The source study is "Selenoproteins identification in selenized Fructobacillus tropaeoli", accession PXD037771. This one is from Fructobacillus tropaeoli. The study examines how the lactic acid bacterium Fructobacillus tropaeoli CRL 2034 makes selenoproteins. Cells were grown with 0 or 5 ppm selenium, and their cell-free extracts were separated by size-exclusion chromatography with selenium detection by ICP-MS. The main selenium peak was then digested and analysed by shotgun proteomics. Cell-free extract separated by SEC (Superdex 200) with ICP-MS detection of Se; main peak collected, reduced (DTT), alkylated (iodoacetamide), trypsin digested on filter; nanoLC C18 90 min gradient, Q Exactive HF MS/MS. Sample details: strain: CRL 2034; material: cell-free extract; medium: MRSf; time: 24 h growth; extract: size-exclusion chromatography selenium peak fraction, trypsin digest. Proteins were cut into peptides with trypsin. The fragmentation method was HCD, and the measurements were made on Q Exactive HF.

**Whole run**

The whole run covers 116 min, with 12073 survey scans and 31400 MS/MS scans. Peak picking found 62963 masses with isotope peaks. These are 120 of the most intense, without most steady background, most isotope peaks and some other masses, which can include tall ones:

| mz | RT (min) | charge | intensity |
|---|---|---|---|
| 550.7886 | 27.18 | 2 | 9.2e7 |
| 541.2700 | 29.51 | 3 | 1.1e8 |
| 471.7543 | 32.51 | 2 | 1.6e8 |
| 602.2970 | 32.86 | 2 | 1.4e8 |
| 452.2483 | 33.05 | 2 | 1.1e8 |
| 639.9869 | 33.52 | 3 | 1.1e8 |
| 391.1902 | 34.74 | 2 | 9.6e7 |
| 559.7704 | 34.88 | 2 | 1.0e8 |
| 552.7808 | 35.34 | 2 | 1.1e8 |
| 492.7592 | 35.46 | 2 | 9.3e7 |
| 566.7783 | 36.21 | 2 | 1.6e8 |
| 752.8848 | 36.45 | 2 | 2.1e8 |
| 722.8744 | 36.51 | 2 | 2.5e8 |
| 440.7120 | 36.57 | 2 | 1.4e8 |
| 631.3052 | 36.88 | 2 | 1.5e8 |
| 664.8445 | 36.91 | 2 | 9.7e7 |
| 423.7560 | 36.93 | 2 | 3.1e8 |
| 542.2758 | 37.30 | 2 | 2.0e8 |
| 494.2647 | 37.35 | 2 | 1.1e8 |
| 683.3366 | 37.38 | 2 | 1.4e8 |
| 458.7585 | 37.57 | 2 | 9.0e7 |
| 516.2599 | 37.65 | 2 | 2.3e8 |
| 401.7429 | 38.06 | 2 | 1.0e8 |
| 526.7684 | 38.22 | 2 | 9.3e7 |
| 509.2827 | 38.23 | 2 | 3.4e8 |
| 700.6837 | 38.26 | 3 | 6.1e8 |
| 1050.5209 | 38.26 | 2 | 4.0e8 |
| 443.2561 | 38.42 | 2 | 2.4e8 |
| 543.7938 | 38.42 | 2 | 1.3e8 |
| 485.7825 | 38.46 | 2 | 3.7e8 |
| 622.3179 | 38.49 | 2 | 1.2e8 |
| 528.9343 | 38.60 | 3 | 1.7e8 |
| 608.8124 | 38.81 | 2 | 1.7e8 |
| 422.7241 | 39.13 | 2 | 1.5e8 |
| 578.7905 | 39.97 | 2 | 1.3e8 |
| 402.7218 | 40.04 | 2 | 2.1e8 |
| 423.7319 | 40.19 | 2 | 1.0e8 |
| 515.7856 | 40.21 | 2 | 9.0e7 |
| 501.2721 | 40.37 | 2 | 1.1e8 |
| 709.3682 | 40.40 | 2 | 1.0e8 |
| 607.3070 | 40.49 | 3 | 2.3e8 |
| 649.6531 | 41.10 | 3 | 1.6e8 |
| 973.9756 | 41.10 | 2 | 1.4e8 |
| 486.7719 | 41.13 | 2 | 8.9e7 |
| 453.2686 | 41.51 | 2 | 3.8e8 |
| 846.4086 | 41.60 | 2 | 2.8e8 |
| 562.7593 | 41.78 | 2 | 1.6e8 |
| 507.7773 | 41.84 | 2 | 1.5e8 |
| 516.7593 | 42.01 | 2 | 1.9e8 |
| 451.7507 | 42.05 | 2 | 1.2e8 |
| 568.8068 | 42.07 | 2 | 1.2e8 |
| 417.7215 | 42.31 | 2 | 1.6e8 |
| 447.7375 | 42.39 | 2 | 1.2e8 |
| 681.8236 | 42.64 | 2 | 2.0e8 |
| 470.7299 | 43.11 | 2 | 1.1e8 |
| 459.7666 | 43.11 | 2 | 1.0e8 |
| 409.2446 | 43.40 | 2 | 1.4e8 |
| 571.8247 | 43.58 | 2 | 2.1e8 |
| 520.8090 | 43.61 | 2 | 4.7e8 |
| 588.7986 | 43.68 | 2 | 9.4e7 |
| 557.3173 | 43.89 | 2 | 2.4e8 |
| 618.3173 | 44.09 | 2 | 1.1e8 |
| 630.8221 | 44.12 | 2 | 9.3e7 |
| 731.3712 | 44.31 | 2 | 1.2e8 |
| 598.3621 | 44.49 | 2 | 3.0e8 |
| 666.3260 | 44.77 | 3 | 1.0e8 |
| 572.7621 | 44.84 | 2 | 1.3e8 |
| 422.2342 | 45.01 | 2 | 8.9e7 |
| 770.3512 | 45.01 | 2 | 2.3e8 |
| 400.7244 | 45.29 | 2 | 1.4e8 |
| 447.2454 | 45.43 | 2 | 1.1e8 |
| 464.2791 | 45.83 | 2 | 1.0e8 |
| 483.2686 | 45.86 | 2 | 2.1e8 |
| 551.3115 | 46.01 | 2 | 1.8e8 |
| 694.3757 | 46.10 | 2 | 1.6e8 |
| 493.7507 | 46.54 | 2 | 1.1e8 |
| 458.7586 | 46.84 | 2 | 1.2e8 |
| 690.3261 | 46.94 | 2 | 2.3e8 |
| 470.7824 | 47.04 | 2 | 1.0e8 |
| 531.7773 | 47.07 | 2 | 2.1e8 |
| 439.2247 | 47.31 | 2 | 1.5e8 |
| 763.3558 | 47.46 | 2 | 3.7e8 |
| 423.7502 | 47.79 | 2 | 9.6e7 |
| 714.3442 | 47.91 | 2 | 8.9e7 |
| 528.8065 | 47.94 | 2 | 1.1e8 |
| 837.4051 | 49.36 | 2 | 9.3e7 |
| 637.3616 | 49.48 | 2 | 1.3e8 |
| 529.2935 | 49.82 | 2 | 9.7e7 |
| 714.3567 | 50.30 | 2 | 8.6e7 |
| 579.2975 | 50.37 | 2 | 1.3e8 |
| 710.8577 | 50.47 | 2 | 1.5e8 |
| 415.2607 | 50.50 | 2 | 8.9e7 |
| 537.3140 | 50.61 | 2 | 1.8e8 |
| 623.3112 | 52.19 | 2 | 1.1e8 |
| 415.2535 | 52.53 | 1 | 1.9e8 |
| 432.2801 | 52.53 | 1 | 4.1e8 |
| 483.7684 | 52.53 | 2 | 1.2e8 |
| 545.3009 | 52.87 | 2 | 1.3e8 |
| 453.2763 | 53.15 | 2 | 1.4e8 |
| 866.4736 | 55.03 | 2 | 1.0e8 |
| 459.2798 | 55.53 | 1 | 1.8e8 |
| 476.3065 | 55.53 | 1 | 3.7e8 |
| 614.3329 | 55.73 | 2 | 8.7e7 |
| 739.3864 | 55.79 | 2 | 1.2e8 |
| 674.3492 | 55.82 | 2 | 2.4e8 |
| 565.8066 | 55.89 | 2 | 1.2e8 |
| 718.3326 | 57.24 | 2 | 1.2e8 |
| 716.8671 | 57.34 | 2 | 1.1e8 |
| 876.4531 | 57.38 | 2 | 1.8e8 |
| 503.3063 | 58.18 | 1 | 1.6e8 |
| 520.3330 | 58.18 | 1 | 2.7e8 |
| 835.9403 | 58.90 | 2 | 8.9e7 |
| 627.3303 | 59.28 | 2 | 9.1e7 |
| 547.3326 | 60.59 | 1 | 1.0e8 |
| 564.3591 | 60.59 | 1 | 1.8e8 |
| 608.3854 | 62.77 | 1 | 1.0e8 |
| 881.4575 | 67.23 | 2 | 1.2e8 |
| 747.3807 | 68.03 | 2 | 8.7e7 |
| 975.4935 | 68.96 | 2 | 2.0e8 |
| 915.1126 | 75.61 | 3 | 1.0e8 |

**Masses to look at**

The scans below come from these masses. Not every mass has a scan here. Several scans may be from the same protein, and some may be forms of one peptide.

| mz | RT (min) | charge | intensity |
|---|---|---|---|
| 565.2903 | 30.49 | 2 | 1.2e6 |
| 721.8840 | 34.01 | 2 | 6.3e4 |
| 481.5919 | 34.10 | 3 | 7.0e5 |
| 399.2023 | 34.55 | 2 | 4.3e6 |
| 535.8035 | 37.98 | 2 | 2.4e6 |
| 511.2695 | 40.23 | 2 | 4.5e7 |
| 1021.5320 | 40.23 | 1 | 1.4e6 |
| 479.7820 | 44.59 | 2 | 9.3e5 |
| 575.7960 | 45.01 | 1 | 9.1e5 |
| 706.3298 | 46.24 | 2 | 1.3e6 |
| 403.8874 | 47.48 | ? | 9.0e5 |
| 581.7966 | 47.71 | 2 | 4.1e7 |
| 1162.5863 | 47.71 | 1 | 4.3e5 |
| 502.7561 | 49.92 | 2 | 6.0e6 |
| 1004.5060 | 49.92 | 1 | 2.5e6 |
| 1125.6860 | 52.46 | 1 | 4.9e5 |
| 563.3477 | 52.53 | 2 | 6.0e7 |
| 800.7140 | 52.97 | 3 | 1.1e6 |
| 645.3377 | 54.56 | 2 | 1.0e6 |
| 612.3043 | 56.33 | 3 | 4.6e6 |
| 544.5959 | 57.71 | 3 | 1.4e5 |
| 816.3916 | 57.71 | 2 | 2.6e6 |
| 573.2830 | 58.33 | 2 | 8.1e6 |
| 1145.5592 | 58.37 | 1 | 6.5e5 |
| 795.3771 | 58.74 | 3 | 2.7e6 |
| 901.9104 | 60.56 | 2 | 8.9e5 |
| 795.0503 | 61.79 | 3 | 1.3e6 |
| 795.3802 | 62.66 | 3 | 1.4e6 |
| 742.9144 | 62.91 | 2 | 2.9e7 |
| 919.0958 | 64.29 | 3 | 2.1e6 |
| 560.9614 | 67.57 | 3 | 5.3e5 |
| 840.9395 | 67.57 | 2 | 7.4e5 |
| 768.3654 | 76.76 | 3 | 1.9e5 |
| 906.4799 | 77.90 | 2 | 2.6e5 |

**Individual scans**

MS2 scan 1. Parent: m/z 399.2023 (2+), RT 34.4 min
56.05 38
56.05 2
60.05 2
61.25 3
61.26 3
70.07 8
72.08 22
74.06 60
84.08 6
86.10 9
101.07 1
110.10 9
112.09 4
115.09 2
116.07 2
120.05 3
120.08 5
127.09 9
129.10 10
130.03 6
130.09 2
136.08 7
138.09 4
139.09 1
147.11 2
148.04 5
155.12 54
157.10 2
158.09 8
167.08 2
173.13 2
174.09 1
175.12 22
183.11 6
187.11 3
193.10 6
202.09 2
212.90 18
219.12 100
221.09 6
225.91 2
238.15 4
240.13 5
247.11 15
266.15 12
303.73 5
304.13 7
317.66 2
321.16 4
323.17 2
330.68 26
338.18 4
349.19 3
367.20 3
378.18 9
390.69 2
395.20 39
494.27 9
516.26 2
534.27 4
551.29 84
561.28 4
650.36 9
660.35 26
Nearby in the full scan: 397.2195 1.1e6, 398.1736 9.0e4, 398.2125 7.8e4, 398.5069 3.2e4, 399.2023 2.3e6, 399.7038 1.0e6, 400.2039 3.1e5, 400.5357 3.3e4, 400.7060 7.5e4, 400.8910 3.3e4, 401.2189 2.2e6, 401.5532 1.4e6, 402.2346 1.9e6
Assigned peaks:
175.12,y1+
338.18,y2+
395.20,y3+
494.27,y4+
551.29,y5+
650.36,y6+
247.11,b2+
304.13,b3+
158.09,y1-NH3+
321.16,y2-NH3+
378.18,y3-NH3+
534.27,y5-NH3+
183.11,b2-CH4SO+
240.13,b3-CH4SO+
120.05,a1+
219.12,a2+
367.20,parent-CH4SO++
390.69,parent-NH3++
129.10,int(VG-CO)
157.10,int(VG)
193.10,int(GY-CO)
221.09,int(GY)
72.08,immonium V
112.09,immonium R-NH3
136.08,immonium Y
Shortlist:
1) M[Oxidation]VGVGYR 0.99
From: Large ribosomal subunit protein uL6 (rplF, A0ABN9YWA8)

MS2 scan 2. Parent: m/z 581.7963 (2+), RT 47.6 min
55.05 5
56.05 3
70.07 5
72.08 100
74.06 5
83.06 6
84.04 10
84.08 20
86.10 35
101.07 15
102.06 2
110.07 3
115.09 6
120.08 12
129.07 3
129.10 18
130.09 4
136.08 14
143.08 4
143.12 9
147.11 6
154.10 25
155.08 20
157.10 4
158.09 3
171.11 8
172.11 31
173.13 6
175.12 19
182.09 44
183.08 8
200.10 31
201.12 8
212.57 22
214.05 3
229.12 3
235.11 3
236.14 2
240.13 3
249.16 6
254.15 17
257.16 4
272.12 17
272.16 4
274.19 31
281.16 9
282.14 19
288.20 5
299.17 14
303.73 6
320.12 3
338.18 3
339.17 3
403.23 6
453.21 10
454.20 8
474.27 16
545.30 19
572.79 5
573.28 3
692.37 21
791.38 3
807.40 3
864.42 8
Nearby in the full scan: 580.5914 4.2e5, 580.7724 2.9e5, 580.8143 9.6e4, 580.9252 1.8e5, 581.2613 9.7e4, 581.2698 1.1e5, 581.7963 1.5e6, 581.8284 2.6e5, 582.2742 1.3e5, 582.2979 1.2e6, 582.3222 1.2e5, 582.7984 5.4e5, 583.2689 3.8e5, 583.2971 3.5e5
Assigned peaks:
175.12,y1+
274.19,y2+
403.23,y3+
474.27,y4+
545.30,y5+
692.37,y6+
807.40,y7+
864.42,y8+
200.10,b2+
299.17,b3+
158.09,y1-NH3+
257.16,y2-NH3+
182.09,b2-H2O+
183.08,b2-NH3+
281.16,b3-H2O+
282.14,b3-NH3+
338.18,b4-H2O+
339.17,b4-NH3+
453.21,b5-H2O+
454.20,b5-NH3+
101.07,a1+
172.11,a2+
572.79,parent-H2O++
573.28,parent-NH3++
115.09,int(AA-CO)
129.10,int(VG-CO)
143.08,int(AA)
143.12,int(AV-CO)
157.10,int(VG)
171.11,int(AV)
201.12,int(EV-CO)
229.12,int(EV)
272.12,int(VGD)
320.12,int(GDF)
72.08,immonium V
84.04,immonium E-H2O
102.06,immonium E
120.08,immonium F
Shortlist:
1) QAVGDFAAEVR 0.99
From: Large ribosomal subunit protein uL6 (rplF, A0ABN9YWA8)

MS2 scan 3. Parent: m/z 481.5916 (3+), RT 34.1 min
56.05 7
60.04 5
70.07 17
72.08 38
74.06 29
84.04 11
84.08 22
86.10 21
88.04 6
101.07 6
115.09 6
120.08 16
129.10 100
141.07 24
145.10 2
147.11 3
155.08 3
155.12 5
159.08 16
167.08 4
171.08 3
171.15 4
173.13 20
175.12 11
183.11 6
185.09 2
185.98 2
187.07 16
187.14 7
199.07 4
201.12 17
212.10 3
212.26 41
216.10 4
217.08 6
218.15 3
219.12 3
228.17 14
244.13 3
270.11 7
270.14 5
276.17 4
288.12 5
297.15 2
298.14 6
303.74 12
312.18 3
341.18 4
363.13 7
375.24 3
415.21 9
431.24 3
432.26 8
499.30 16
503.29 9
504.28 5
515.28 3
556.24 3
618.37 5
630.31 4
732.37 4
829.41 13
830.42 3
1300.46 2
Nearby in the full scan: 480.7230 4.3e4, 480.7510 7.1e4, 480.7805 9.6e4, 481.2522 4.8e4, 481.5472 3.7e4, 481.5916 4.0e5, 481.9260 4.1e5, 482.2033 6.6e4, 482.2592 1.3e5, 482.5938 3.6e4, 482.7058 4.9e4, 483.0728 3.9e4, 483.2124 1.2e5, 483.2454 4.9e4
Assigned peaks:
175.12,y1+
276.17,y2+
375.24,y3+
432.26,y4+
503.29,y5+
732.37,y8+
829.41,y9+
415.21,y9++
187.07,b2+
288.12,b3+
270.11,b3-H2O+
159.08,a2+
212.10,int(PGG)
70.07,immonium P
72.08,immonium V
74.06,immonium T
84.08,immonium K-NH3
88.04,immonium D
Shortlist:
1) ADTVVKPGGDAGVTR 0.99
From: Phosphoribosylformylglycinamidine synthase subunit PurL (purL, A0A3F3HD20)

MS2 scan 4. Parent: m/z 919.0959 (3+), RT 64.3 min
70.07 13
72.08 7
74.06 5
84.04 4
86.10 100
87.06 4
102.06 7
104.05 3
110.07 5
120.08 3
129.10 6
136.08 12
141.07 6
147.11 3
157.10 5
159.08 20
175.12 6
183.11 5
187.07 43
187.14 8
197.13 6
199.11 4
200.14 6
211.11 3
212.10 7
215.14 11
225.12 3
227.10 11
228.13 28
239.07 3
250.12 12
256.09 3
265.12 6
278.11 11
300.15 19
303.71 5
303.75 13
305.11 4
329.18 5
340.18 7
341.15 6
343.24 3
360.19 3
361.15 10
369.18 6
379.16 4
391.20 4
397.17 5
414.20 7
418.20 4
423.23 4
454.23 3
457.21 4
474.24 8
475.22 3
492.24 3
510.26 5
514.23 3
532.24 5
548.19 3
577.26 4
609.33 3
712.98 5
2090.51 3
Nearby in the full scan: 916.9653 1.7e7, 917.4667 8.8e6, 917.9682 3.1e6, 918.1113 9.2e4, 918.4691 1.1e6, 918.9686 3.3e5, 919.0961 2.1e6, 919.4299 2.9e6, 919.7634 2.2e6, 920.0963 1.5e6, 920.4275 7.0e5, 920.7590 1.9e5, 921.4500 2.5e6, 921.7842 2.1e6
Assigned peaks:
175.12,y1+
510.26,y4+
609.33,y5+
187.07,b2+
300.15,b3+
414.20,b4+
577.26,b5+
397.17,b4-NH3+
159.08,a2+
187.14,int(TI-CO)
197.13,int(TI-H2O)
199.11,int(PE-CO)
200.14,int(LN-CO)
212.10,int(NP)
215.14,int(TI)
227.10,int(PE)
228.13,int(LN)
250.12,int(NY-CO)
265.12,int(YT)
278.11,int(NY)
329.18,int(TIN)
340.18,int(PEI)
341.15,int(NPE)
361.15,int(NYT-H2O)
379.16,int(NYT)
391.20,int(LNY)
454.23,int(INPE)
475.22,int(EITM)
492.24,int(LNYT)
70.07,immonium P
72.08,immonium V
74.06,immonium T
84.04,immonium E-H2O
86.10,immonium L/I
87.06,immonium N
102.06,immonium E
104.05,immonium M
110.07,immonium H
120.08,immonium F
136.08,immonium Y
Shortlist:
1) GELNYTINPEITMHMDGTEVSFTR 0.90
From: Large ribosomal subunit protein uL6 (rplF, A0ABN9YWA8)

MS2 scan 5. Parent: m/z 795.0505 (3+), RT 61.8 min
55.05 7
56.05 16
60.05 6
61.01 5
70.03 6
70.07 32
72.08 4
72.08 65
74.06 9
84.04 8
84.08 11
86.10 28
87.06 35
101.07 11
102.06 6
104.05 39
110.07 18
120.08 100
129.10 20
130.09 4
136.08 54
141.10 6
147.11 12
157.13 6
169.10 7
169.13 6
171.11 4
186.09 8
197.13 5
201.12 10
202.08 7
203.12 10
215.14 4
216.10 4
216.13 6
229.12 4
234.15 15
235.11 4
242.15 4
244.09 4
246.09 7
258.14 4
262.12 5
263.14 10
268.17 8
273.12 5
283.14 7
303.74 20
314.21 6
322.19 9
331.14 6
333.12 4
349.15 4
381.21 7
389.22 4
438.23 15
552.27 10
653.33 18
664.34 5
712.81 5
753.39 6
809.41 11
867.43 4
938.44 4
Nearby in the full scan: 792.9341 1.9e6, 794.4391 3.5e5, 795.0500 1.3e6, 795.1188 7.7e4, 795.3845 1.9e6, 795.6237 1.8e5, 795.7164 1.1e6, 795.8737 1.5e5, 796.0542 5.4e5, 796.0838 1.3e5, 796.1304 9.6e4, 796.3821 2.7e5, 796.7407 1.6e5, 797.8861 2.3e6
Assigned peaks:
147.11,y1+
74.06,y1++
234.15,y2+
381.21,y3+
438.23,y4+
552.27,y5+
653.33,y6+
809.41,y8+
938.44,y9+
322.19,b3+
753.39,b8+
867.43,b9+
129.10,y1-H2O+
130.09,y1-NH3+
216.13,y2-H2O+
664.34,b7-H2O+
157.13,a2+
186.09,int(AN)
201.12,int(VT)
202.08,int(SN)
216.10,int(TN)
229.12,int(VE)
235.11,int(FS)
246.09,int(NM)
258.14,int(GVT)
262.12,int(NF)
273.12,int(TNG)
331.14,int(NFS-H2O)
333.12,int(SNM)
349.15,int(NFS)
60.05,immonium S
72.08,immonium V
84.04,immonium E-H2O
84.08,immonium K-NH3
86.10,immonium L/I
87.06,immonium N
102.06,immonium E
104.05,immonium M
110.07,immonium H
120.08,immonium F
Shortlist:
1) ALHGTTTANFSNMVEGVTNGFSK 0.99
From: Large ribosomal subunit protein uL6 (rplF, A0ABN9YWA8)

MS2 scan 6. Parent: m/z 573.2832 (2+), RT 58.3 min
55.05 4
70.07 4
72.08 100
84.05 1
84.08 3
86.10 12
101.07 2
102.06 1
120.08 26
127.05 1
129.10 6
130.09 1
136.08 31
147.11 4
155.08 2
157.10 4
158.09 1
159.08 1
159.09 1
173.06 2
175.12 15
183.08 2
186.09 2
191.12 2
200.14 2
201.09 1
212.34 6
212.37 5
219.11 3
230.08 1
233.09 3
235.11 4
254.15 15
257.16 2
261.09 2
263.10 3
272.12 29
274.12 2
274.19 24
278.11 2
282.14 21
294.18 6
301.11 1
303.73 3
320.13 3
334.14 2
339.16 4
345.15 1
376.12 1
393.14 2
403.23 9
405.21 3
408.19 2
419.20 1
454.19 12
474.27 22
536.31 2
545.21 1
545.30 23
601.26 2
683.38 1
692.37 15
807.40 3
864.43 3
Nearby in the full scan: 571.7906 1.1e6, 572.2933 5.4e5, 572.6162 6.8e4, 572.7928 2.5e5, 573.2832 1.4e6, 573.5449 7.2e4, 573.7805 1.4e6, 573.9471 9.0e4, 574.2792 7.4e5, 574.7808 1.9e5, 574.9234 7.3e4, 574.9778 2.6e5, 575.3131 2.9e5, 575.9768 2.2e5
Relative to scan 2, this peptide measures about 17.03 Da lighter. Recurring here: that scan's y1+, y2+, y3+, y4+, y5+, y6+ and y7+. Shifted by that mass: scan 2's b2+ to 183.08, b3+ to 282.14.
Assigned peaks:
175.12,y1+
274.19,y2+
403.23,y3+
474.27,y4+
545.30,y5+
692.37,y6+
807.40,y7+
183.08,b2+
282.14,b3+
339.16,b4+
454.19,b5+
601.26,b6+
158.09,y1-NH3+
257.16,y2-NH3+
84.05,a1+
155.08,a2+
254.15,a3+
129.10,int(VG-CO)
157.10,int(VG)
173.06,int(GD)
191.12,int(FA-CO)
201.09,int(AE)
219.11,int(FA)
235.11,int(DF-CO)
263.10,int(DF)
272.12,int(VGD)
320.13,int(GDF)
334.14,int(DFA)
72.08,immonium V
101.07,immonium Q
102.06,immonium E
120.08,immonium F
Shortlist:
1) [Gln->pyro-Glu]-QAVGDFAAEVR 0.99
From: Large ribosomal subunit protein uL6 (rplF, A0ABN9YWA8)

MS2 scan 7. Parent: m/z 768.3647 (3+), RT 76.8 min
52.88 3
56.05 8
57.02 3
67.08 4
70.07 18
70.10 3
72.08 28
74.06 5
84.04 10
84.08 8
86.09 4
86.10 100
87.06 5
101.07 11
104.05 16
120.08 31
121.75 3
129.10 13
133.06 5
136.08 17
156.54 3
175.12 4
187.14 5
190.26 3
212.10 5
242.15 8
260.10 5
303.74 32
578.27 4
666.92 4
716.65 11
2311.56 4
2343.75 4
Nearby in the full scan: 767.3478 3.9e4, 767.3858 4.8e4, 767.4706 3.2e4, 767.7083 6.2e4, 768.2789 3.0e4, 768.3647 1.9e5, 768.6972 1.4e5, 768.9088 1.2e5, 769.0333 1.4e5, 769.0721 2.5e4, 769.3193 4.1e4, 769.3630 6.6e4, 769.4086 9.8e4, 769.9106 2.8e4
Assigned peaks:
175.12,y1+
578.27,y5+
242.15,b2+
260.10,int(MQ)
72.08,immonium V
74.06,immonium T
84.04,immonium E-H2O
86.10,immonium L/I
87.06,immonium N
101.07,immonium Q
104.05,immonium M
120.08,immonium F
136.08,immonium Y
Shortlist:
1) IQETVANYFMQTIADMQGSR 0.60
From: Chromosomal replication initiator protein DnaA (dnaA, A0A3F3HC62), if the peptide is right

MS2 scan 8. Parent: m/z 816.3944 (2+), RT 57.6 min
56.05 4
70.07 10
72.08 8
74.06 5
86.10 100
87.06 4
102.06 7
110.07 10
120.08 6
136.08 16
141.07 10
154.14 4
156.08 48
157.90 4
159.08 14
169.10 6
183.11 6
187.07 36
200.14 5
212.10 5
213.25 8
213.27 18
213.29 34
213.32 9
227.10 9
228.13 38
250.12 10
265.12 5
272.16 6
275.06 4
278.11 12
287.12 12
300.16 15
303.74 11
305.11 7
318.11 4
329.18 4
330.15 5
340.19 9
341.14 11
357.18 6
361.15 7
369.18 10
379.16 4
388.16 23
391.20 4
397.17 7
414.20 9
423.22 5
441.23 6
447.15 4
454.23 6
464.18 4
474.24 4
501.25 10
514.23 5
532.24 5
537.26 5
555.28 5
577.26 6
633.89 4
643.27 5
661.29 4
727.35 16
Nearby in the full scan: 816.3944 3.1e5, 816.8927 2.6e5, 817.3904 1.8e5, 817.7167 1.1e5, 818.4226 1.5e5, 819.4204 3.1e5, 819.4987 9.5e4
Against scan 4, the neutral mass is about 1123.49 Da lighter. Recurring here: that scan's b2+, b3+, b4+ and b5+.
Assigned peaks:
156.08,y1+
287.12,y2+
388.16,y3+
501.25,y4+
727.35,y6+
187.07,b2+
300.16,b3+
414.20,b4+
577.26,b5+
397.17,b4-NH3+
661.29,b6-NH3+
159.08,a2+
272.16,a3+
200.14,int(LN-CO)
212.10,int(NP)
227.10,int(PE)
228.13,int(LN)
250.12,int(NY-CO)
265.12,int(YT)
278.11,int(NY)
329.18,int(TIN)
340.19,int(PEI)
341.14,int(NPE)
357.18,int(ELN)
361.15,int(NYT-H2O)
379.16,int(NYT)
391.20,int(LNY)
441.23,int(PEIT)
454.23,int(INPE)
70.07,immonium P
74.06,immonium T
86.10,immonium L/I
87.06,immonium N
102.06,immonium E
110.07,immonium H
136.08,immonium Y
Shortlist:
1) GELNYTINPEITMH 0.99
From: Large ribosomal subunit protein uL6 (rplF, A0ABN9YWA8)

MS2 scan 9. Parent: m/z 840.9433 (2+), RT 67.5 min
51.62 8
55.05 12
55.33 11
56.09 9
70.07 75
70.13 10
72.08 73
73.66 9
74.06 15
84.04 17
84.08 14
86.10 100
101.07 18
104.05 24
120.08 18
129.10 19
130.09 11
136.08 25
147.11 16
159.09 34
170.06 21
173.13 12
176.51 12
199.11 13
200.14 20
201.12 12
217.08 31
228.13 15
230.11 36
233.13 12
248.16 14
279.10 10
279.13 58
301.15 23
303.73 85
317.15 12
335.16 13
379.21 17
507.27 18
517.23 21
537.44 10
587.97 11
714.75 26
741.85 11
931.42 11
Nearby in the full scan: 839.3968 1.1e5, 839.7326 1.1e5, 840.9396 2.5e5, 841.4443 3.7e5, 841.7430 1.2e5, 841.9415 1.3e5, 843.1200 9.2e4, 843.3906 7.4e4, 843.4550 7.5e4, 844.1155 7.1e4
Assigned peaks:
379.21,y3+
507.27,y5+
217.08,b2+
517.23,b5+
74.06,a1+
301.15,int(TQA)
72.08,immonium V
84.04,immonium Q-NH3
86.10,immonium L/I
101.07,immonium Q
120.08,immonium F
Shortlist:
1) TDTQALFGIVQGAGFR 0.85
From: Queuine tRNA-ribosyltransferase (tgt, A0A3F3H0S3)

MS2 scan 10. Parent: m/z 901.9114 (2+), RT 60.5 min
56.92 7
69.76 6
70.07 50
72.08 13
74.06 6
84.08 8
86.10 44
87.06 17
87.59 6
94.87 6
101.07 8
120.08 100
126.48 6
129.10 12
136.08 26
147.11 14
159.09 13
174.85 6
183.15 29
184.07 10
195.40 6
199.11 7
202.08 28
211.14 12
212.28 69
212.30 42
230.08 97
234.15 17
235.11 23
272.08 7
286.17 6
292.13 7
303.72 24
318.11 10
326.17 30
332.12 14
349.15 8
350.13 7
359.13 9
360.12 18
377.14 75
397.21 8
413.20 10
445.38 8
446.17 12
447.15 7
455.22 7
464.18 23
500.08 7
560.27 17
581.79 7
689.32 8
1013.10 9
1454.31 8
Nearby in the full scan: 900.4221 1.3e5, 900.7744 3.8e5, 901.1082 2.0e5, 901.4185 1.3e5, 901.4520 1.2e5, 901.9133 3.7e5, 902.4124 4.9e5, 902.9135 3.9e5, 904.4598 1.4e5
Assigned peaks:
147.11,y1+
234.15,y2+
397.21,y3+
560.27,y4+
689.32,y5+
230.08,b2+
377.14,b3+
464.18,b4+
129.10,y1-H2O+
359.13,b3-H2O+
360.12,b3-NH3+
446.17,b4-H2O+
447.15,b4-NH3+
87.06,a1+
202.08,a2+
349.15,a3+
183.15,int(PI-CO)
211.14,int(PI)
235.11,int(FS)
326.17,int(PID)
332.12,int(DFS-H2O)
350.13,int(DFS)
413.20,int(SPID)
455.22,int(PDLE)
70.07,immonium P
84.08,immonium K-NH3
86.10,immonium L/I
120.08,immonium F
136.08,immonium Y
Shortlist:
1) NDFSPIDPDLEYYSK 0.99
From: Queuine tRNA-ribosyltransferase (tgt, A0A3F3H0S3)

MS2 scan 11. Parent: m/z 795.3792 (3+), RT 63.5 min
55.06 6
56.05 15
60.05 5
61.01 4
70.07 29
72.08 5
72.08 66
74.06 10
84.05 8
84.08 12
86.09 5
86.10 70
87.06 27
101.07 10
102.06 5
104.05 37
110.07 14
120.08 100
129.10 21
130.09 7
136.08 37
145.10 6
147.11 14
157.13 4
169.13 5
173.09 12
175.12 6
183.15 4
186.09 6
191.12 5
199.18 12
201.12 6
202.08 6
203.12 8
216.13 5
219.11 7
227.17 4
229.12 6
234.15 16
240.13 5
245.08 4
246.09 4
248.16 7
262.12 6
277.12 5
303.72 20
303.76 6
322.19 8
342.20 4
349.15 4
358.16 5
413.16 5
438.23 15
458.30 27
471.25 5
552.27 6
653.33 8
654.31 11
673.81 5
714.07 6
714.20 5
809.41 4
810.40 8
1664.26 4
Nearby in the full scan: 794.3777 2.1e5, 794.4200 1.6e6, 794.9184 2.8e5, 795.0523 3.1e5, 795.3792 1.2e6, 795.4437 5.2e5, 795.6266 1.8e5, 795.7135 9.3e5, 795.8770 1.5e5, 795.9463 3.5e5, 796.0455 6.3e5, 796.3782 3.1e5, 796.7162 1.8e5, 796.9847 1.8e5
Assigned peaks:
147.11,y1+
74.06,y1++
234.15,y2+
438.23,y4+
654.31,y6+
810.40,y8+
322.19,b3+
673.81,b13++
129.10,y1-H2O+
130.09,y1-NH3+
216.13,y2-H2O+
157.13,a2+
145.10,int(TA-CO)
173.09,int(TA)
186.09,int(AN)
201.12,int(VT)
202.08,int(SN)
229.12,int(VE)
246.09,int(NM)
262.12,int(NF)
349.15,int(NFS)
60.05,immonium S
72.08,immonium V
84.05,immonium E-H2O
84.08,immonium K-NH3
86.10,immonium L/I
87.06,immonium N
102.06,immonium E
104.05,immonium M
110.07,immonium H
120.08,immonium F
Shortlist:
1) ALHGTTTANFSNMVEGVTN[Deamidated]GFSK 0.45
2) ALHGTTTANFSN[Deamidated]MVEGVTNGFSK 0.05
These differ only in where the modification sits.
From: Large ribosomal subunit protein uL6 (rplF, A0ABN9YWA8), if the peptide is right

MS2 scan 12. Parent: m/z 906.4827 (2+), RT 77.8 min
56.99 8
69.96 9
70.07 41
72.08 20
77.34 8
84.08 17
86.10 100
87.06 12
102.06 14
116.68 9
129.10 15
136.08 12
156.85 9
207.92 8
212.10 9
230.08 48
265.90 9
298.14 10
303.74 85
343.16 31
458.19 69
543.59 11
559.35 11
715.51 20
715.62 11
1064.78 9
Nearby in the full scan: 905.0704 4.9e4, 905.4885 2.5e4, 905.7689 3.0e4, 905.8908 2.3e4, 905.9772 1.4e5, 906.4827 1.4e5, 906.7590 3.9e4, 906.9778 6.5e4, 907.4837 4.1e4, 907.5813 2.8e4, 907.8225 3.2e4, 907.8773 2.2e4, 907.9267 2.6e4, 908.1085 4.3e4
Assigned peaks:
559.35,y5+
230.08,b2+
343.16,b3+
458.19,b4+
129.10,y1-H2O+
87.06,a1+
212.10,int(PN)
70.07,immonium P
72.08,immonium V
84.08,immonium K-NH3
86.10,immonium L/I
102.06,immonium E
Shortlist:
1) NDLDIPNEVLELIGEK picked at isotope +1 0.55
From: Chromosomal replication initiator protein DnaA (dnaA, A0A3F3HC62), if the peptide is right

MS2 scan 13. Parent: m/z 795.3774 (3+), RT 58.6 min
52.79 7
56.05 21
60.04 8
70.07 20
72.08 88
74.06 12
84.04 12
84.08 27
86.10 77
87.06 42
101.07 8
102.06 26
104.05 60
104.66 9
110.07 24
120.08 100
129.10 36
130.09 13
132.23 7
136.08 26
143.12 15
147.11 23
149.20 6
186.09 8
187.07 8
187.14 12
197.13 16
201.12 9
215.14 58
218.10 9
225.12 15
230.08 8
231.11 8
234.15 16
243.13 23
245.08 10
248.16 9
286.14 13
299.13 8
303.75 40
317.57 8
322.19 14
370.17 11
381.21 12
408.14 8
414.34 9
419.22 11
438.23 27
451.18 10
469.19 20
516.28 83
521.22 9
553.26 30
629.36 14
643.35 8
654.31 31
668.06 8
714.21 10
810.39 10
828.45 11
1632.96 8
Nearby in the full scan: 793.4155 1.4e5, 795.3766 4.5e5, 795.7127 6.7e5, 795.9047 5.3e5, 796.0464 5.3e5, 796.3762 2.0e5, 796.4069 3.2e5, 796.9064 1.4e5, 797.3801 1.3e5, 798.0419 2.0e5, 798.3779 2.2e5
Compared with scan 5, this peptide measures about 0.98 Da heavier. Shared peaks include that scan's b3+, y1+, y1++, y2+, y3+ and y4+. Moved by the same mass: scan 5's y5+ to 553.26, y6+ to 654.31, y8+ to 810.39.
Assigned peaks:
147.11,y1+
74.06,y1++
234.15,y2+
381.21,y3+
438.23,y4+
553.26,y5+
654.31,y6+
810.39,y8+
322.19,b3+
129.10,y1-H2O+
130.09,y1-NH3+
186.09,int(AN)
187.07,int(EG)
201.12,int(VT)
231.11,int(MV)
286.14,int(VEG)
60.04,immonium S
72.08,immonium V
84.04,immonium E-H2O
84.08,immonium K-NH3
86.10,immonium L/I
87.06,immonium N
102.06,immonium E
104.05,immonium M
110.07,immonium H
120.08,immonium F
Shortlist:
1) ALHGTTTANFSNMVEGVTN[Deamidated]GFSK 0.90
From: Large ribosomal subunit protein uL6 (rplF, A0ABN9YWA8)

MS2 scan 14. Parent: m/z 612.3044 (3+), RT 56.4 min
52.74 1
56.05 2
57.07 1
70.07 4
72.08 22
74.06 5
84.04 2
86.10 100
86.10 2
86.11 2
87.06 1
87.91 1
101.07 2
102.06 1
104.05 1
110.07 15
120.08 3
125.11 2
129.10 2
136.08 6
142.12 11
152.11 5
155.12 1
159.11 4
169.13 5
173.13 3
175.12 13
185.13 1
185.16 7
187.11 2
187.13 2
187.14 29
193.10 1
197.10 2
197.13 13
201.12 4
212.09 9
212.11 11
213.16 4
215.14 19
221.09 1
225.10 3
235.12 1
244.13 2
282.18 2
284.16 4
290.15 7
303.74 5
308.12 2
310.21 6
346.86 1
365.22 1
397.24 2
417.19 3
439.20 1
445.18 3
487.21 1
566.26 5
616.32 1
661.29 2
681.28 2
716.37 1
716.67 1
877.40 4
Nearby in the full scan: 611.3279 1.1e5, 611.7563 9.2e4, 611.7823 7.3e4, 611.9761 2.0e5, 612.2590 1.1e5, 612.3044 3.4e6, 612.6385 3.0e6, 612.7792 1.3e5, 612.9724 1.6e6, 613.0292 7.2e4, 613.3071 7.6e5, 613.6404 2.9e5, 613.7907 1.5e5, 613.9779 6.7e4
Assigned peaks:
175.12,y1+
290.15,y2+
566.26,y4+
681.28,y5+
877.40,y7+
439.20,y7++
661.29,y11++
215.14,b2+
197.13,b2-H2O+
310.21,b3-H2O+
397.24,b4-H2O+
187.14,a2+
159.11,int(SV-CO)
173.13,int(LS-CO)
187.11,int(SV)
193.10,int(GY-CO)
197.10,int(SH-CO)
201.12,int(LS)
221.09,int(GY)
225.10,int(SH)
235.12,int(HP)
244.13,int(SVG)
445.18,int(GYSH)
70.07,immonium P
72.08,immonium V
74.06,immonium T
84.04,immonium E-H2O
86.10,immonium L/I
102.06,immonium E
110.07,immonium H
120.08,immonium F
136.08,immonium Y
Shortlist:
1) LTLSVGYSHPVDFEDR 0.90
From: Large ribosomal subunit protein uL6 (rplF, A0ABN9YWA8)

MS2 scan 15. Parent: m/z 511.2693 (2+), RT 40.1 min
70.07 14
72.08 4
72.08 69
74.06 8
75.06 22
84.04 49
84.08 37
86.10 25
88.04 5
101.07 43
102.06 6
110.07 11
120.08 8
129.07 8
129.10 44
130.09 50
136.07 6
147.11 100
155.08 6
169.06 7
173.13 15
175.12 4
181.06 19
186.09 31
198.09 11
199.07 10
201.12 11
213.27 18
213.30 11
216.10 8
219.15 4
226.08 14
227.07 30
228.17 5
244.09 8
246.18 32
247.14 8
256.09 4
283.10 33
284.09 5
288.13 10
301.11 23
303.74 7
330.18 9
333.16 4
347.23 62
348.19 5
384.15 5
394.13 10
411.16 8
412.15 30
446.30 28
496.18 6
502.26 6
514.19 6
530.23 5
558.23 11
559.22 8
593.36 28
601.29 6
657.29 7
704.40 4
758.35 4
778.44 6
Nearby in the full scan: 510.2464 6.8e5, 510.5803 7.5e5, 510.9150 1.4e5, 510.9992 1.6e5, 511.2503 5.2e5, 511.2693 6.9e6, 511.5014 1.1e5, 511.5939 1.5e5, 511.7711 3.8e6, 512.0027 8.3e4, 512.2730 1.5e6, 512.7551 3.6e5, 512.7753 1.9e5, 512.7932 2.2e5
Assigned peaks:
147.11,y1+
246.18,y2+
347.23,y3+
446.30,y4+
593.36,y5+
778.44,y7+
244.09,b2+
301.11,b3+
129.10,y1-H2O+
130.09,y1-NH3+
228.17,y2-H2O+
704.40,y6-NH3+
226.08,b2-H2O+
227.07,b2-NH3+
283.10,b3-H2O+
284.09,b3-NH3+
411.16,b4-H2O+
412.15,b4-NH3+
558.23,b5-H2O+
559.22,b5-NH3+
657.29,b6-H2O+
758.35,b7-H2O+
101.07,a1+
216.10,a2+
502.26,parent-H2O++
173.13,int(VT-CO)
186.09,int(GQ)
201.12,int(VT)
219.15,int(FV-CO)
247.14,int(FV)
330.18,int(FVT-H2O)
333.16,int(GQF)
348.19,int(FVT)
72.08,immonium V
74.06,immonium T
84.04,immonium Q-NH3
84.08,immonium K-NH3
88.04,immonium D
120.08,immonium F
Shortlist:
1) QDGQFVTVK 0.99
From: Large ribosomal subunit protein uL6 (rplF, A0ABN9YWA8)

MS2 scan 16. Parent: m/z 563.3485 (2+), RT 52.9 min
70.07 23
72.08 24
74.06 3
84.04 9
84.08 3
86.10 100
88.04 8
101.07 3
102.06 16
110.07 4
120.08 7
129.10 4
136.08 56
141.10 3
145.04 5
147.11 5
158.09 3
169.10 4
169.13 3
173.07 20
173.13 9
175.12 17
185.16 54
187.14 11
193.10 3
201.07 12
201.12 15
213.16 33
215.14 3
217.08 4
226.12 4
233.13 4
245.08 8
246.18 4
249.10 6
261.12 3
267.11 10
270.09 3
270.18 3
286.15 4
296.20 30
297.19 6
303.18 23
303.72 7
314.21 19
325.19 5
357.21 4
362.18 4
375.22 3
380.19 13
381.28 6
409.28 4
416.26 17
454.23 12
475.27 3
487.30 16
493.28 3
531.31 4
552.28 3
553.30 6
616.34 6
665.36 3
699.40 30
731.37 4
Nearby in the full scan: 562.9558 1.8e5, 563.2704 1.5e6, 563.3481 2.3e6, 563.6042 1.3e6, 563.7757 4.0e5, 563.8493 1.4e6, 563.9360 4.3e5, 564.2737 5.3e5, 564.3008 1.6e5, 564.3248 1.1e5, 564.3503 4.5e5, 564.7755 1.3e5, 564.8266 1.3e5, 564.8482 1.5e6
Assigned peaks:
147.11,y1+
246.18,y2+
375.22,y3+
531.31,y5+
699.40,y7+
213.16,b2+
314.21,b3+
129.10,y1-H2O+
357.21,y3-H2O+
296.20,b3-H2O+
409.28,b4-H2O+
185.16,a2+
141.10,int(PA-CO)
169.10,int(PA)
173.13,int(VT-CO)
187.14,int(TI-CO)
201.12,int(VT)
215.14,int(TI)
226.12,int(PAG)
325.19,int(PAGV)
454.23,int(PAGVE)
553.30,int(PAGVEV)
70.07,immonium P
72.08,immonium V
74.06,immonium T
84.04,immonium E-H2O
84.08,immonium K-NH3
86.10,immonium L/I
102.06,immonium E
Shortlist:
1) IVTIPAGVEVK 0.99
From: Large ribosomal subunit protein uL6 (rplF, A0ABN9YWA8)

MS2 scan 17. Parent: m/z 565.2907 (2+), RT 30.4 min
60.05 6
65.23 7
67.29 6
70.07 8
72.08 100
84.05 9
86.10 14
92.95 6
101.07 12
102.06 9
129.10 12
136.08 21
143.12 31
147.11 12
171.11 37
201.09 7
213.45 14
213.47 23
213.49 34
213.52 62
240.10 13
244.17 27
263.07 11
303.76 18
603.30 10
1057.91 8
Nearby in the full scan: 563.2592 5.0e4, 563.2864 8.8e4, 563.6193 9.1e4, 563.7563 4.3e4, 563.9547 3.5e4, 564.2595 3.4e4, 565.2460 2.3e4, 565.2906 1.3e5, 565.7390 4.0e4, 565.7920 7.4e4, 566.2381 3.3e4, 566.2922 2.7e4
Assigned peaks:
147.11,y1+
244.17,y2+
603.30,y5+
171.11,b2+
129.10,y1-H2O+
143.12,a2+
201.09,int(AE)
70.07,immonium P
72.08,immonium V
84.05,immonium E-H2O
101.07,immonium Q
102.06,immonium E
Shortlist:
1) VAEQVETEPK 0.80
From: Chromosomal replication initiator protein DnaA (dnaA, A0A3F3HC62), if the peptide is right

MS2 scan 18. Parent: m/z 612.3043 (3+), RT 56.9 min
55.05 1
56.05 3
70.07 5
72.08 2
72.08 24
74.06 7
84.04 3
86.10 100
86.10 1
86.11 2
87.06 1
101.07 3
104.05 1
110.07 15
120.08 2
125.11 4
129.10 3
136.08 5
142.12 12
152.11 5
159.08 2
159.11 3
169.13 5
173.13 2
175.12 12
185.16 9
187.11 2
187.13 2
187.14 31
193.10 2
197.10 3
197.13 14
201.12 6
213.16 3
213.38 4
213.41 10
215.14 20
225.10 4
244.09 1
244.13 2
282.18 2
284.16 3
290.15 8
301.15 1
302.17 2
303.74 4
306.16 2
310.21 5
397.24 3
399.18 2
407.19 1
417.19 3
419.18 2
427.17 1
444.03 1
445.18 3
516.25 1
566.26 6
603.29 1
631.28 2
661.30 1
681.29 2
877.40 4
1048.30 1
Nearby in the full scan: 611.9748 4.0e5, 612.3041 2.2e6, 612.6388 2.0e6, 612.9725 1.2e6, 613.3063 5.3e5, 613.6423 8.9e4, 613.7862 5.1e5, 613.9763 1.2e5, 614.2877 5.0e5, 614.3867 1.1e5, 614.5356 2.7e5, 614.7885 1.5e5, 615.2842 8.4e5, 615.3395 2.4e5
Same precursor as scan 14 and at about the same time. Shared peaks include scan 14's b2+, y1+, y2+, y4+, y5+, y7+ and y11++.
Assigned peaks:
175.12,y1+
290.15,y2+
419.18,y3+
566.26,y4+
681.29,y5+
877.40,y7+
661.30,y11++
215.14,b2+
197.13,b2-H2O+
310.21,b3-H2O+
397.24,b4-H2O+
187.14,a2+
159.11,int(SV-CO)
173.13,int(LS-CO)
187.11,int(SV)
197.10,int(SH-CO)
201.12,int(LS)
225.10,int(SH)
244.13,int(SVG)
284.16,int(TLS-H2O)
302.17,int(TLS)
407.19,int(SVGY)
445.18,int(GYSH)
70.07,immonium P
72.08,immonium V
74.06,immonium T
84.04,immonium E-H2O
86.10,immonium L/I
110.07,immonium H
120.08,immonium F
136.08,immonium Y
Shortlist:
1) LTLSVGYSHPVDFEDR 0.99
From: Large ribosomal subunit protein uL6 (rplF, A0ABN9YWA8)

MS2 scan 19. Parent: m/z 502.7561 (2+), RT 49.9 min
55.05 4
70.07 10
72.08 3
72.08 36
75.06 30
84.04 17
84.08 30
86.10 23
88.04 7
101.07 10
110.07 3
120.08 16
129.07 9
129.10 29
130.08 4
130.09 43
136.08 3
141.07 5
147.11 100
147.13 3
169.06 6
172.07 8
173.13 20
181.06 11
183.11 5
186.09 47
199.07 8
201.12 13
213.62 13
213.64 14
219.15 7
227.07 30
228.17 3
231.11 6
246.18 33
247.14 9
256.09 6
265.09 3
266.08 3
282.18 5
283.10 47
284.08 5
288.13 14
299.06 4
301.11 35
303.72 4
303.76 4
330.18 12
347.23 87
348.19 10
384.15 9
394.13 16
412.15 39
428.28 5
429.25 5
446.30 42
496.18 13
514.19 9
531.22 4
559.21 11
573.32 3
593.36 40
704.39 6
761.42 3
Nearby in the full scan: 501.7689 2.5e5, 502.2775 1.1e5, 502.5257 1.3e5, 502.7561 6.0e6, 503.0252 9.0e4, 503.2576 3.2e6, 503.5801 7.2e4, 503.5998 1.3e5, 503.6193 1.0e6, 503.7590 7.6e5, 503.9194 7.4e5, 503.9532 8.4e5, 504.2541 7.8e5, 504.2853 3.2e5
Compared with scan 15, the neutral mass is about 17.03 Da lighter. The peaks in common include scan 15's y1+, y2+, y3+, y4+ and y5+. Shifted by that mass: that scan's b2+ to 227.07, b3+ to 284.08.
Assigned peaks:
147.11,y1+
246.18,y2+
347.23,y3+
446.30,y4+
593.36,y5+
227.07,b2+
284.08,b3+
412.15,b4+
559.21,b5+
129.10,y1-H2O+
130.09,y1-NH3+
228.17,y2-H2O+
428.28,y4-H2O+
704.39,y6-NH3+
761.42,y7-NH3+
266.08,b3-H2O+
394.13,b4-H2O+
84.04,a1+
199.07,a2+
256.09,a3+
384.15,a4+
531.22,a5+
173.13,int(VT-CO)
183.11,int(VT-H2O)
186.09,int(GQ)
201.12,int(VT)
219.15,int(FV-CO)
247.14,int(FV)
301.11,int(DGQ)
330.18,int(FVT-H2O)
348.19,int(FVT)
72.08,immonium V
84.08,immonium K-NH3
88.04,immonium D
101.07,immonium Q
120.08,immonium F
Shortlist:
1) [Gln->pyro-Glu]-QDGQFVTVK 0.99
From: Large ribosomal subunit protein uL6 (rplF, A0ABN9YWA8)

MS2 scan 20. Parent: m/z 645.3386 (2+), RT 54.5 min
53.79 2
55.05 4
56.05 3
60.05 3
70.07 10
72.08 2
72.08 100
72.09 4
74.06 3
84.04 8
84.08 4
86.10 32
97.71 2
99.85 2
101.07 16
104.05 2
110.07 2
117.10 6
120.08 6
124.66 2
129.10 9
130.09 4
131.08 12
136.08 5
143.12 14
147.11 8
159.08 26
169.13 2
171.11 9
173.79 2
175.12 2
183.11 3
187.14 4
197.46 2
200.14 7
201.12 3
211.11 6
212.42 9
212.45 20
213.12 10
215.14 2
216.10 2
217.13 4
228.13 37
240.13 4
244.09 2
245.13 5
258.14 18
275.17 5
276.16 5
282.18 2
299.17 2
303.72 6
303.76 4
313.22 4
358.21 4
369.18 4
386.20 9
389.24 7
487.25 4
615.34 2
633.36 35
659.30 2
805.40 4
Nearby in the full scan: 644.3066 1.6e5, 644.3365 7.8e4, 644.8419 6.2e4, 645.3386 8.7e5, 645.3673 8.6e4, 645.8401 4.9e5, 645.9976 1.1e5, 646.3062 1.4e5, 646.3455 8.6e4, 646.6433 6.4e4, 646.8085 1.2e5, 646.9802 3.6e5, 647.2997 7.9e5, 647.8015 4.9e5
Assigned peaks:
147.11,y1+
276.16,y2+
389.24,y3+
633.36,y5+
805.40,y7+
159.08,b2+
258.14,b3+
386.20,b4+
129.10,y1-H2O+
130.09,y1-NH3+
615.34,y5-H2O+
240.13,b3-H2O+
369.18,b4-NH3+
60.05,a1+
131.08,a2+
143.12,int(AV-CO)
171.11,int(AV)
200.14,int(VQ-CO)
217.13,int(PF-CO)
228.13,int(VQ)
245.13,int(PF)
299.17,int(AVQ)
358.21,int(PFL)
487.25,int(PFLE)
70.07,immonium P
72.08,immonium V
84.04,immonium E-H2O
84.08,immonium K-NH3
86.10,immonium L/I
101.07,immonium Q
120.08,immonium F
Shortlist:
1) SAVQVGDPFLEK 0.99
From: Phosphoribosylformylglycinamidine synthase subunit PurL (purL, A0A3F3HD20)

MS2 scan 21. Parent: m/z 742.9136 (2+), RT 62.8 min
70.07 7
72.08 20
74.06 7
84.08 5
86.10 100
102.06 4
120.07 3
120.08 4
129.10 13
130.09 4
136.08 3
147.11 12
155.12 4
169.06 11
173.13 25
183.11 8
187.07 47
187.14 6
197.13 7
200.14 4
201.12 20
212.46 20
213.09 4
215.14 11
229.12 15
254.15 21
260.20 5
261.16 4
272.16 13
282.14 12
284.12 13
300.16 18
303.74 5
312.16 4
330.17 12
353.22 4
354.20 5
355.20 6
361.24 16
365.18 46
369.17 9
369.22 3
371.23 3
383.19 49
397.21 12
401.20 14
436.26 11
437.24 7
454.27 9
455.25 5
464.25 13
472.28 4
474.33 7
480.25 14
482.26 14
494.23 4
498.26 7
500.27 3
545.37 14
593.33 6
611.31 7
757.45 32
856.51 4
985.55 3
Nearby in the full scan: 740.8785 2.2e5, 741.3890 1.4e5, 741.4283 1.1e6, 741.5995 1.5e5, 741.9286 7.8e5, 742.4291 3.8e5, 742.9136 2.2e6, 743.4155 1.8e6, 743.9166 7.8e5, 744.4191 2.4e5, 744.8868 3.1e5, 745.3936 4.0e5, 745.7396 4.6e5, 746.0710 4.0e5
Assigned peaks:
147.11,y1+
260.20,y2+
361.24,y3+
474.33,y4+
545.37,y5+
757.45,y7+
856.51,y8+
985.55,y9+
187.07,b2+
300.16,b3+
401.20,b4+
500.27,b5+
129.10,y1-H2O+
130.09,y1-NH3+
169.06,b2-H2O+
282.14,b3-H2O+
383.19,b4-H2O+
482.26,b5-H2O+
102.06,a1+
272.16,a3+
472.28,a5+
173.13,int(TV-CO)
183.11,int(TV-H2O)
187.14,int(LT-CO)
197.13,int(VP)
201.12,int(TV)
213.09,int(PD)
215.14,int(LT)
229.12,int(VE)
284.12,int(PDA)
312.16,int(VPD)
330.17,int(TVE)
371.23,int(GLTV)
397.21,int(PDAL)
70.07,immonium P
72.08,immonium V
74.06,immonium T
84.08,immonium K-NH3
86.10,immonium L/I
Shortlist:
1) EGLTVEVPDALTIK 0.99
From: Large ribosomal subunit protein uL6 (rplF, A0ABN9YWA8)

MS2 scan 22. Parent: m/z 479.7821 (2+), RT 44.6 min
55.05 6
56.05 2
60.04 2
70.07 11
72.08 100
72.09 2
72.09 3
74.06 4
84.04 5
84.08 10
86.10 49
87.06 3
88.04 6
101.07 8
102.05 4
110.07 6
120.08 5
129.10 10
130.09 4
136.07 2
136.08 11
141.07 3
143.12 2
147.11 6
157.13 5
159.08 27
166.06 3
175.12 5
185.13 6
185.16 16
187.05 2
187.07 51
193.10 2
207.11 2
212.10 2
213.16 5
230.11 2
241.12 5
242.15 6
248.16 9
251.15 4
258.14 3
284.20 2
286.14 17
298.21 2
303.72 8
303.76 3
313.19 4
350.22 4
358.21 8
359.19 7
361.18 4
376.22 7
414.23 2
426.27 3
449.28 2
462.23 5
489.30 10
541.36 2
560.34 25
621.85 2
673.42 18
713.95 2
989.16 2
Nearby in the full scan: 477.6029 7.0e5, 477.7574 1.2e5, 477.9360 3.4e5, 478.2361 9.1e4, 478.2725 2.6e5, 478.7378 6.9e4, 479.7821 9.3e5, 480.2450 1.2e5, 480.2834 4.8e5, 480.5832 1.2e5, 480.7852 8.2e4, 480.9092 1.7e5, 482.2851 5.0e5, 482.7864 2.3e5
Assigned peaks:
147.11,y1+
248.16,y2+
376.22,y3+
489.30,y4+
560.34,y5+
673.42,y6+
187.07,b2+
286.14,b3+
129.10,y1-H2O+
130.09,y1-NH3+
358.21,y3-H2O+
359.19,y3-NH3+
88.04,a1+
159.08,a2+
258.14,a3+
157.13,int(IA-CO)
185.13,int(IA)
185.16,int(VI-CO)
213.16,int(VI)
230.11,int(QT)
242.15,int(IQ)
284.20,int(AVI)
298.21,int(IAI)
313.19,int(AIQ)
426.27,int(IAIQ)
72.08,immonium V
74.06,immonium T
84.04,immonium Q-NH3
84.08,immonium K-NH3
86.10,immonium L/I
101.07,immonium Q
Shortlist:
1) DAVIAIQTK 0.99
From: Phosphoribosylformylglycinamidine synthase subunit PurL (purL, A0A3F3HD20)

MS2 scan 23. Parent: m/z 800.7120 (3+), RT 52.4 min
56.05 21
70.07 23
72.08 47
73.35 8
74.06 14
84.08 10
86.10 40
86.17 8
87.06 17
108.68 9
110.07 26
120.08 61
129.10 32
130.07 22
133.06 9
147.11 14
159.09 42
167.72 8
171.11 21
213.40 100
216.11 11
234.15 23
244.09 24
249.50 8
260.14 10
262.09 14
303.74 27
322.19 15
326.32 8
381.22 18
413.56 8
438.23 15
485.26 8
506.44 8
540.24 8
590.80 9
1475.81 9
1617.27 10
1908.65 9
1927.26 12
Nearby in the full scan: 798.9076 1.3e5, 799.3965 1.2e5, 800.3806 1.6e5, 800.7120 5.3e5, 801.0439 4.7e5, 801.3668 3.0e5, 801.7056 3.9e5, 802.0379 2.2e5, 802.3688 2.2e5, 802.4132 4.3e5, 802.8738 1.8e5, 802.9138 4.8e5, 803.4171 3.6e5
Assigned peaks:
147.11,y1+
74.06,y1++
234.15,y2+
381.22,y3+
438.23,y4+
322.19,b3+
129.10,y1-H2O+
72.08,immonium V
84.08,immonium K-NH3
86.10,immonium L/I
87.06,immonium N
110.07,immonium H
120.08,immonium F
Shortlist:
1) ALHGTTTANFSNM[Oxidation]VEGVTN[Deamidated]GFSK 0.35
2) ALHGTTTANFSN[Deamidated]M[Oxidation]VEGVTNGFSK 0.10
3) ALHGTTTAN[Deamidated]FSNM[Oxidation]VEGVTNGFSK 0.05
From: Large ribosomal subunit protein uL6 (rplF, A0ABN9YWA8), if the peptide is right

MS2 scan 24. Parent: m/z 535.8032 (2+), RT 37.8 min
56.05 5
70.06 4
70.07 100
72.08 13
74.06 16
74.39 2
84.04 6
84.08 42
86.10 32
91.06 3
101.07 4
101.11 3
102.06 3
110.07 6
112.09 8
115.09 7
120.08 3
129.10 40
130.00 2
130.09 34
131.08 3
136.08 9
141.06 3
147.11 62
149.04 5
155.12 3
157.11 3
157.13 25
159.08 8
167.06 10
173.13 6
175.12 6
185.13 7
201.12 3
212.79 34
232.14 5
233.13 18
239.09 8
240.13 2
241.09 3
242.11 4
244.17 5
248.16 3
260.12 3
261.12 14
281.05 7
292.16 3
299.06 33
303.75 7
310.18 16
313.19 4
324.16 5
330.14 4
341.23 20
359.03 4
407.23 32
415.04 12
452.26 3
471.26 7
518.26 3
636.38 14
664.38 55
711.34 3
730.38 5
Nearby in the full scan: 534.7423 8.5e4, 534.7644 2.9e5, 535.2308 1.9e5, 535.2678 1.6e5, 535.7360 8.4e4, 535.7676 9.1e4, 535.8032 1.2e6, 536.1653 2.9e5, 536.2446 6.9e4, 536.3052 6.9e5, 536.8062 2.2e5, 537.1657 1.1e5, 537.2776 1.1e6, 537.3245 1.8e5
Assigned peaks:
147.11,y1+
310.18,y2+
407.23,y3+
730.38,y6+
185.13,b2+
341.23,b3+
664.38,b6+
129.10,y1-H2O+
130.09,y1-NH3+
292.16,y2-H2O+
518.26,y4-H2O+
157.13,a2+
636.38,a6+
233.13,int(PY-CO)
261.12,int(PY)
324.16,int(PPE)
70.07,immonium P
84.04,immonium E-H2O
84.08,immonium K-NH3
86.10,immonium L/I
101.11,immonium K
102.06,immonium E
112.09,immonium R-NH3
136.08,immonium Y
Shortlist:
1) AIRPPEPYK 0.99
From: Large ribosomal subunit protein uL6 (rplF, A0ABN9YWA8)

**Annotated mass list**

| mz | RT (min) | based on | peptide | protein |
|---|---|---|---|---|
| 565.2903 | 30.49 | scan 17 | VAEQVETEPK (uncertain) | dnaA, if the peptide is right |
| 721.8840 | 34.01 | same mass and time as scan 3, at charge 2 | ADTVVKPGGDAGVTR | purL |
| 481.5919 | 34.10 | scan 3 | ADTVVKPGGDAGVTR | purL |
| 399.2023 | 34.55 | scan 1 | M[Oxidation]VGVGYR | rplF |
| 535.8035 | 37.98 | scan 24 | AIRPPEPYK | rplF |
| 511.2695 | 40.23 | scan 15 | QDGQFVTVK | rplF |
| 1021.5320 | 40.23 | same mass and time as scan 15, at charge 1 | QDGQFVTVK | rplF |
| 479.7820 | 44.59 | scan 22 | DAVIAIQTK | purL |
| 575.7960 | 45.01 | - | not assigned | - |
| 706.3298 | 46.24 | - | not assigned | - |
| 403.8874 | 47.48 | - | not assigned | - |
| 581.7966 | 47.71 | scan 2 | QAVGDFAAEVR | rplF |
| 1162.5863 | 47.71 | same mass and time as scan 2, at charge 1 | QAVGDFAAEVR | rplF |
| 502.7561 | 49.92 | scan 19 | [Gln->pyro-Glu]-QDGQFVTVK | rplF |
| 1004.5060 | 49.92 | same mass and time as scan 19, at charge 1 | [Gln->pyro-Glu]-QDGQFVTVK | rplF |
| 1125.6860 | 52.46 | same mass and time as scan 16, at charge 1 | IVTIPAGVEVK | rplF |
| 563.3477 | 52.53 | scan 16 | IVTIPAGVEVK | rplF |
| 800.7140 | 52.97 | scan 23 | ALHGTTTANFSNM[Oxidation]VEGVTN[Deamidated]GFSK (only a guess) | rplF, if the peptide is right |
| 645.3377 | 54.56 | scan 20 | SAVQVGDPFLEK | purL |
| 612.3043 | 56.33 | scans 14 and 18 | LTLSVGYSHPVDFEDR | rplF |
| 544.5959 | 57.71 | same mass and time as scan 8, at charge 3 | GELNYTINPEITMH | rplF |
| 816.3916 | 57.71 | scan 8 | GELNYTINPEITMH | rplF |
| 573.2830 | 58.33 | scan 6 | [Gln->pyro-Glu]-QAVGDFAAEVR | rplF |
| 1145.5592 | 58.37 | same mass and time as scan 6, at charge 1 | [Gln->pyro-Glu]-QAVGDFAAEVR | rplF |
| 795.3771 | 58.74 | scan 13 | ALHGTTTANFSNMVEGVTN[Deamidated]GFSK | rplF |
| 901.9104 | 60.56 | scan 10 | NDFSPIDPDLEYYSK | tgt |
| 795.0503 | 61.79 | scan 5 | ALHGTTTANFSNMVEGVTNGFSK | rplF |
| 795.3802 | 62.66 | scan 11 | ALHGTTTANFSNMVEGVTN[Deamidated]GFSK (only a guess) | rplF, if the peptide is right |
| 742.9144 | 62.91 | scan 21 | EGLTVEVPDALTIK | rplF |
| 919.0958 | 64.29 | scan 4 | GELNYTINPEITMHMDGTEVSFTR | rplF |
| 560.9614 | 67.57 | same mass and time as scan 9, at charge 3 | TDTQALFGIVQGAGFR | tgt |
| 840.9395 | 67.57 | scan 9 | TDTQALFGIVQGAGFR | tgt |
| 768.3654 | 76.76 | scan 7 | IQETVANYFMQTIADMQGSR (uncertain) | dnaA, if the peptide is right |
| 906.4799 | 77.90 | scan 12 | NDLDIPNEVLELIGEK picked at isotope +1 (uncertain) | dnaA, if the peptide is right |

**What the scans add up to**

- Scans 1, 2, 4, 5, 6, 8, 13, 14, 15, 16, 18, 19, 21 and 24: 10 peptides of Large ribosomal subunit protein uL6 (rplF, A0ABN9YWA8). These scans cover residues 8-27, 31-54, 63-85, 89-95, 103-132 and 139-158 of its 178 residues. Scans 11 and 23 may belong here too.
- Scans 3, 20 and 22: 3 peptides of Phosphoribosylformylglycinamidine synthase subunit PurL (purL, A0A3F3HD20). These scans cover residues 248-259, 442-456 and 714-722 of its 747 residues.
- Scans 9 and 10: 2 peptides of Queuine tRNA-ribosyltransferase (tgt, A0A3F3H0S3). These scans cover residues 185-200 and 301-315 of its 405 residues.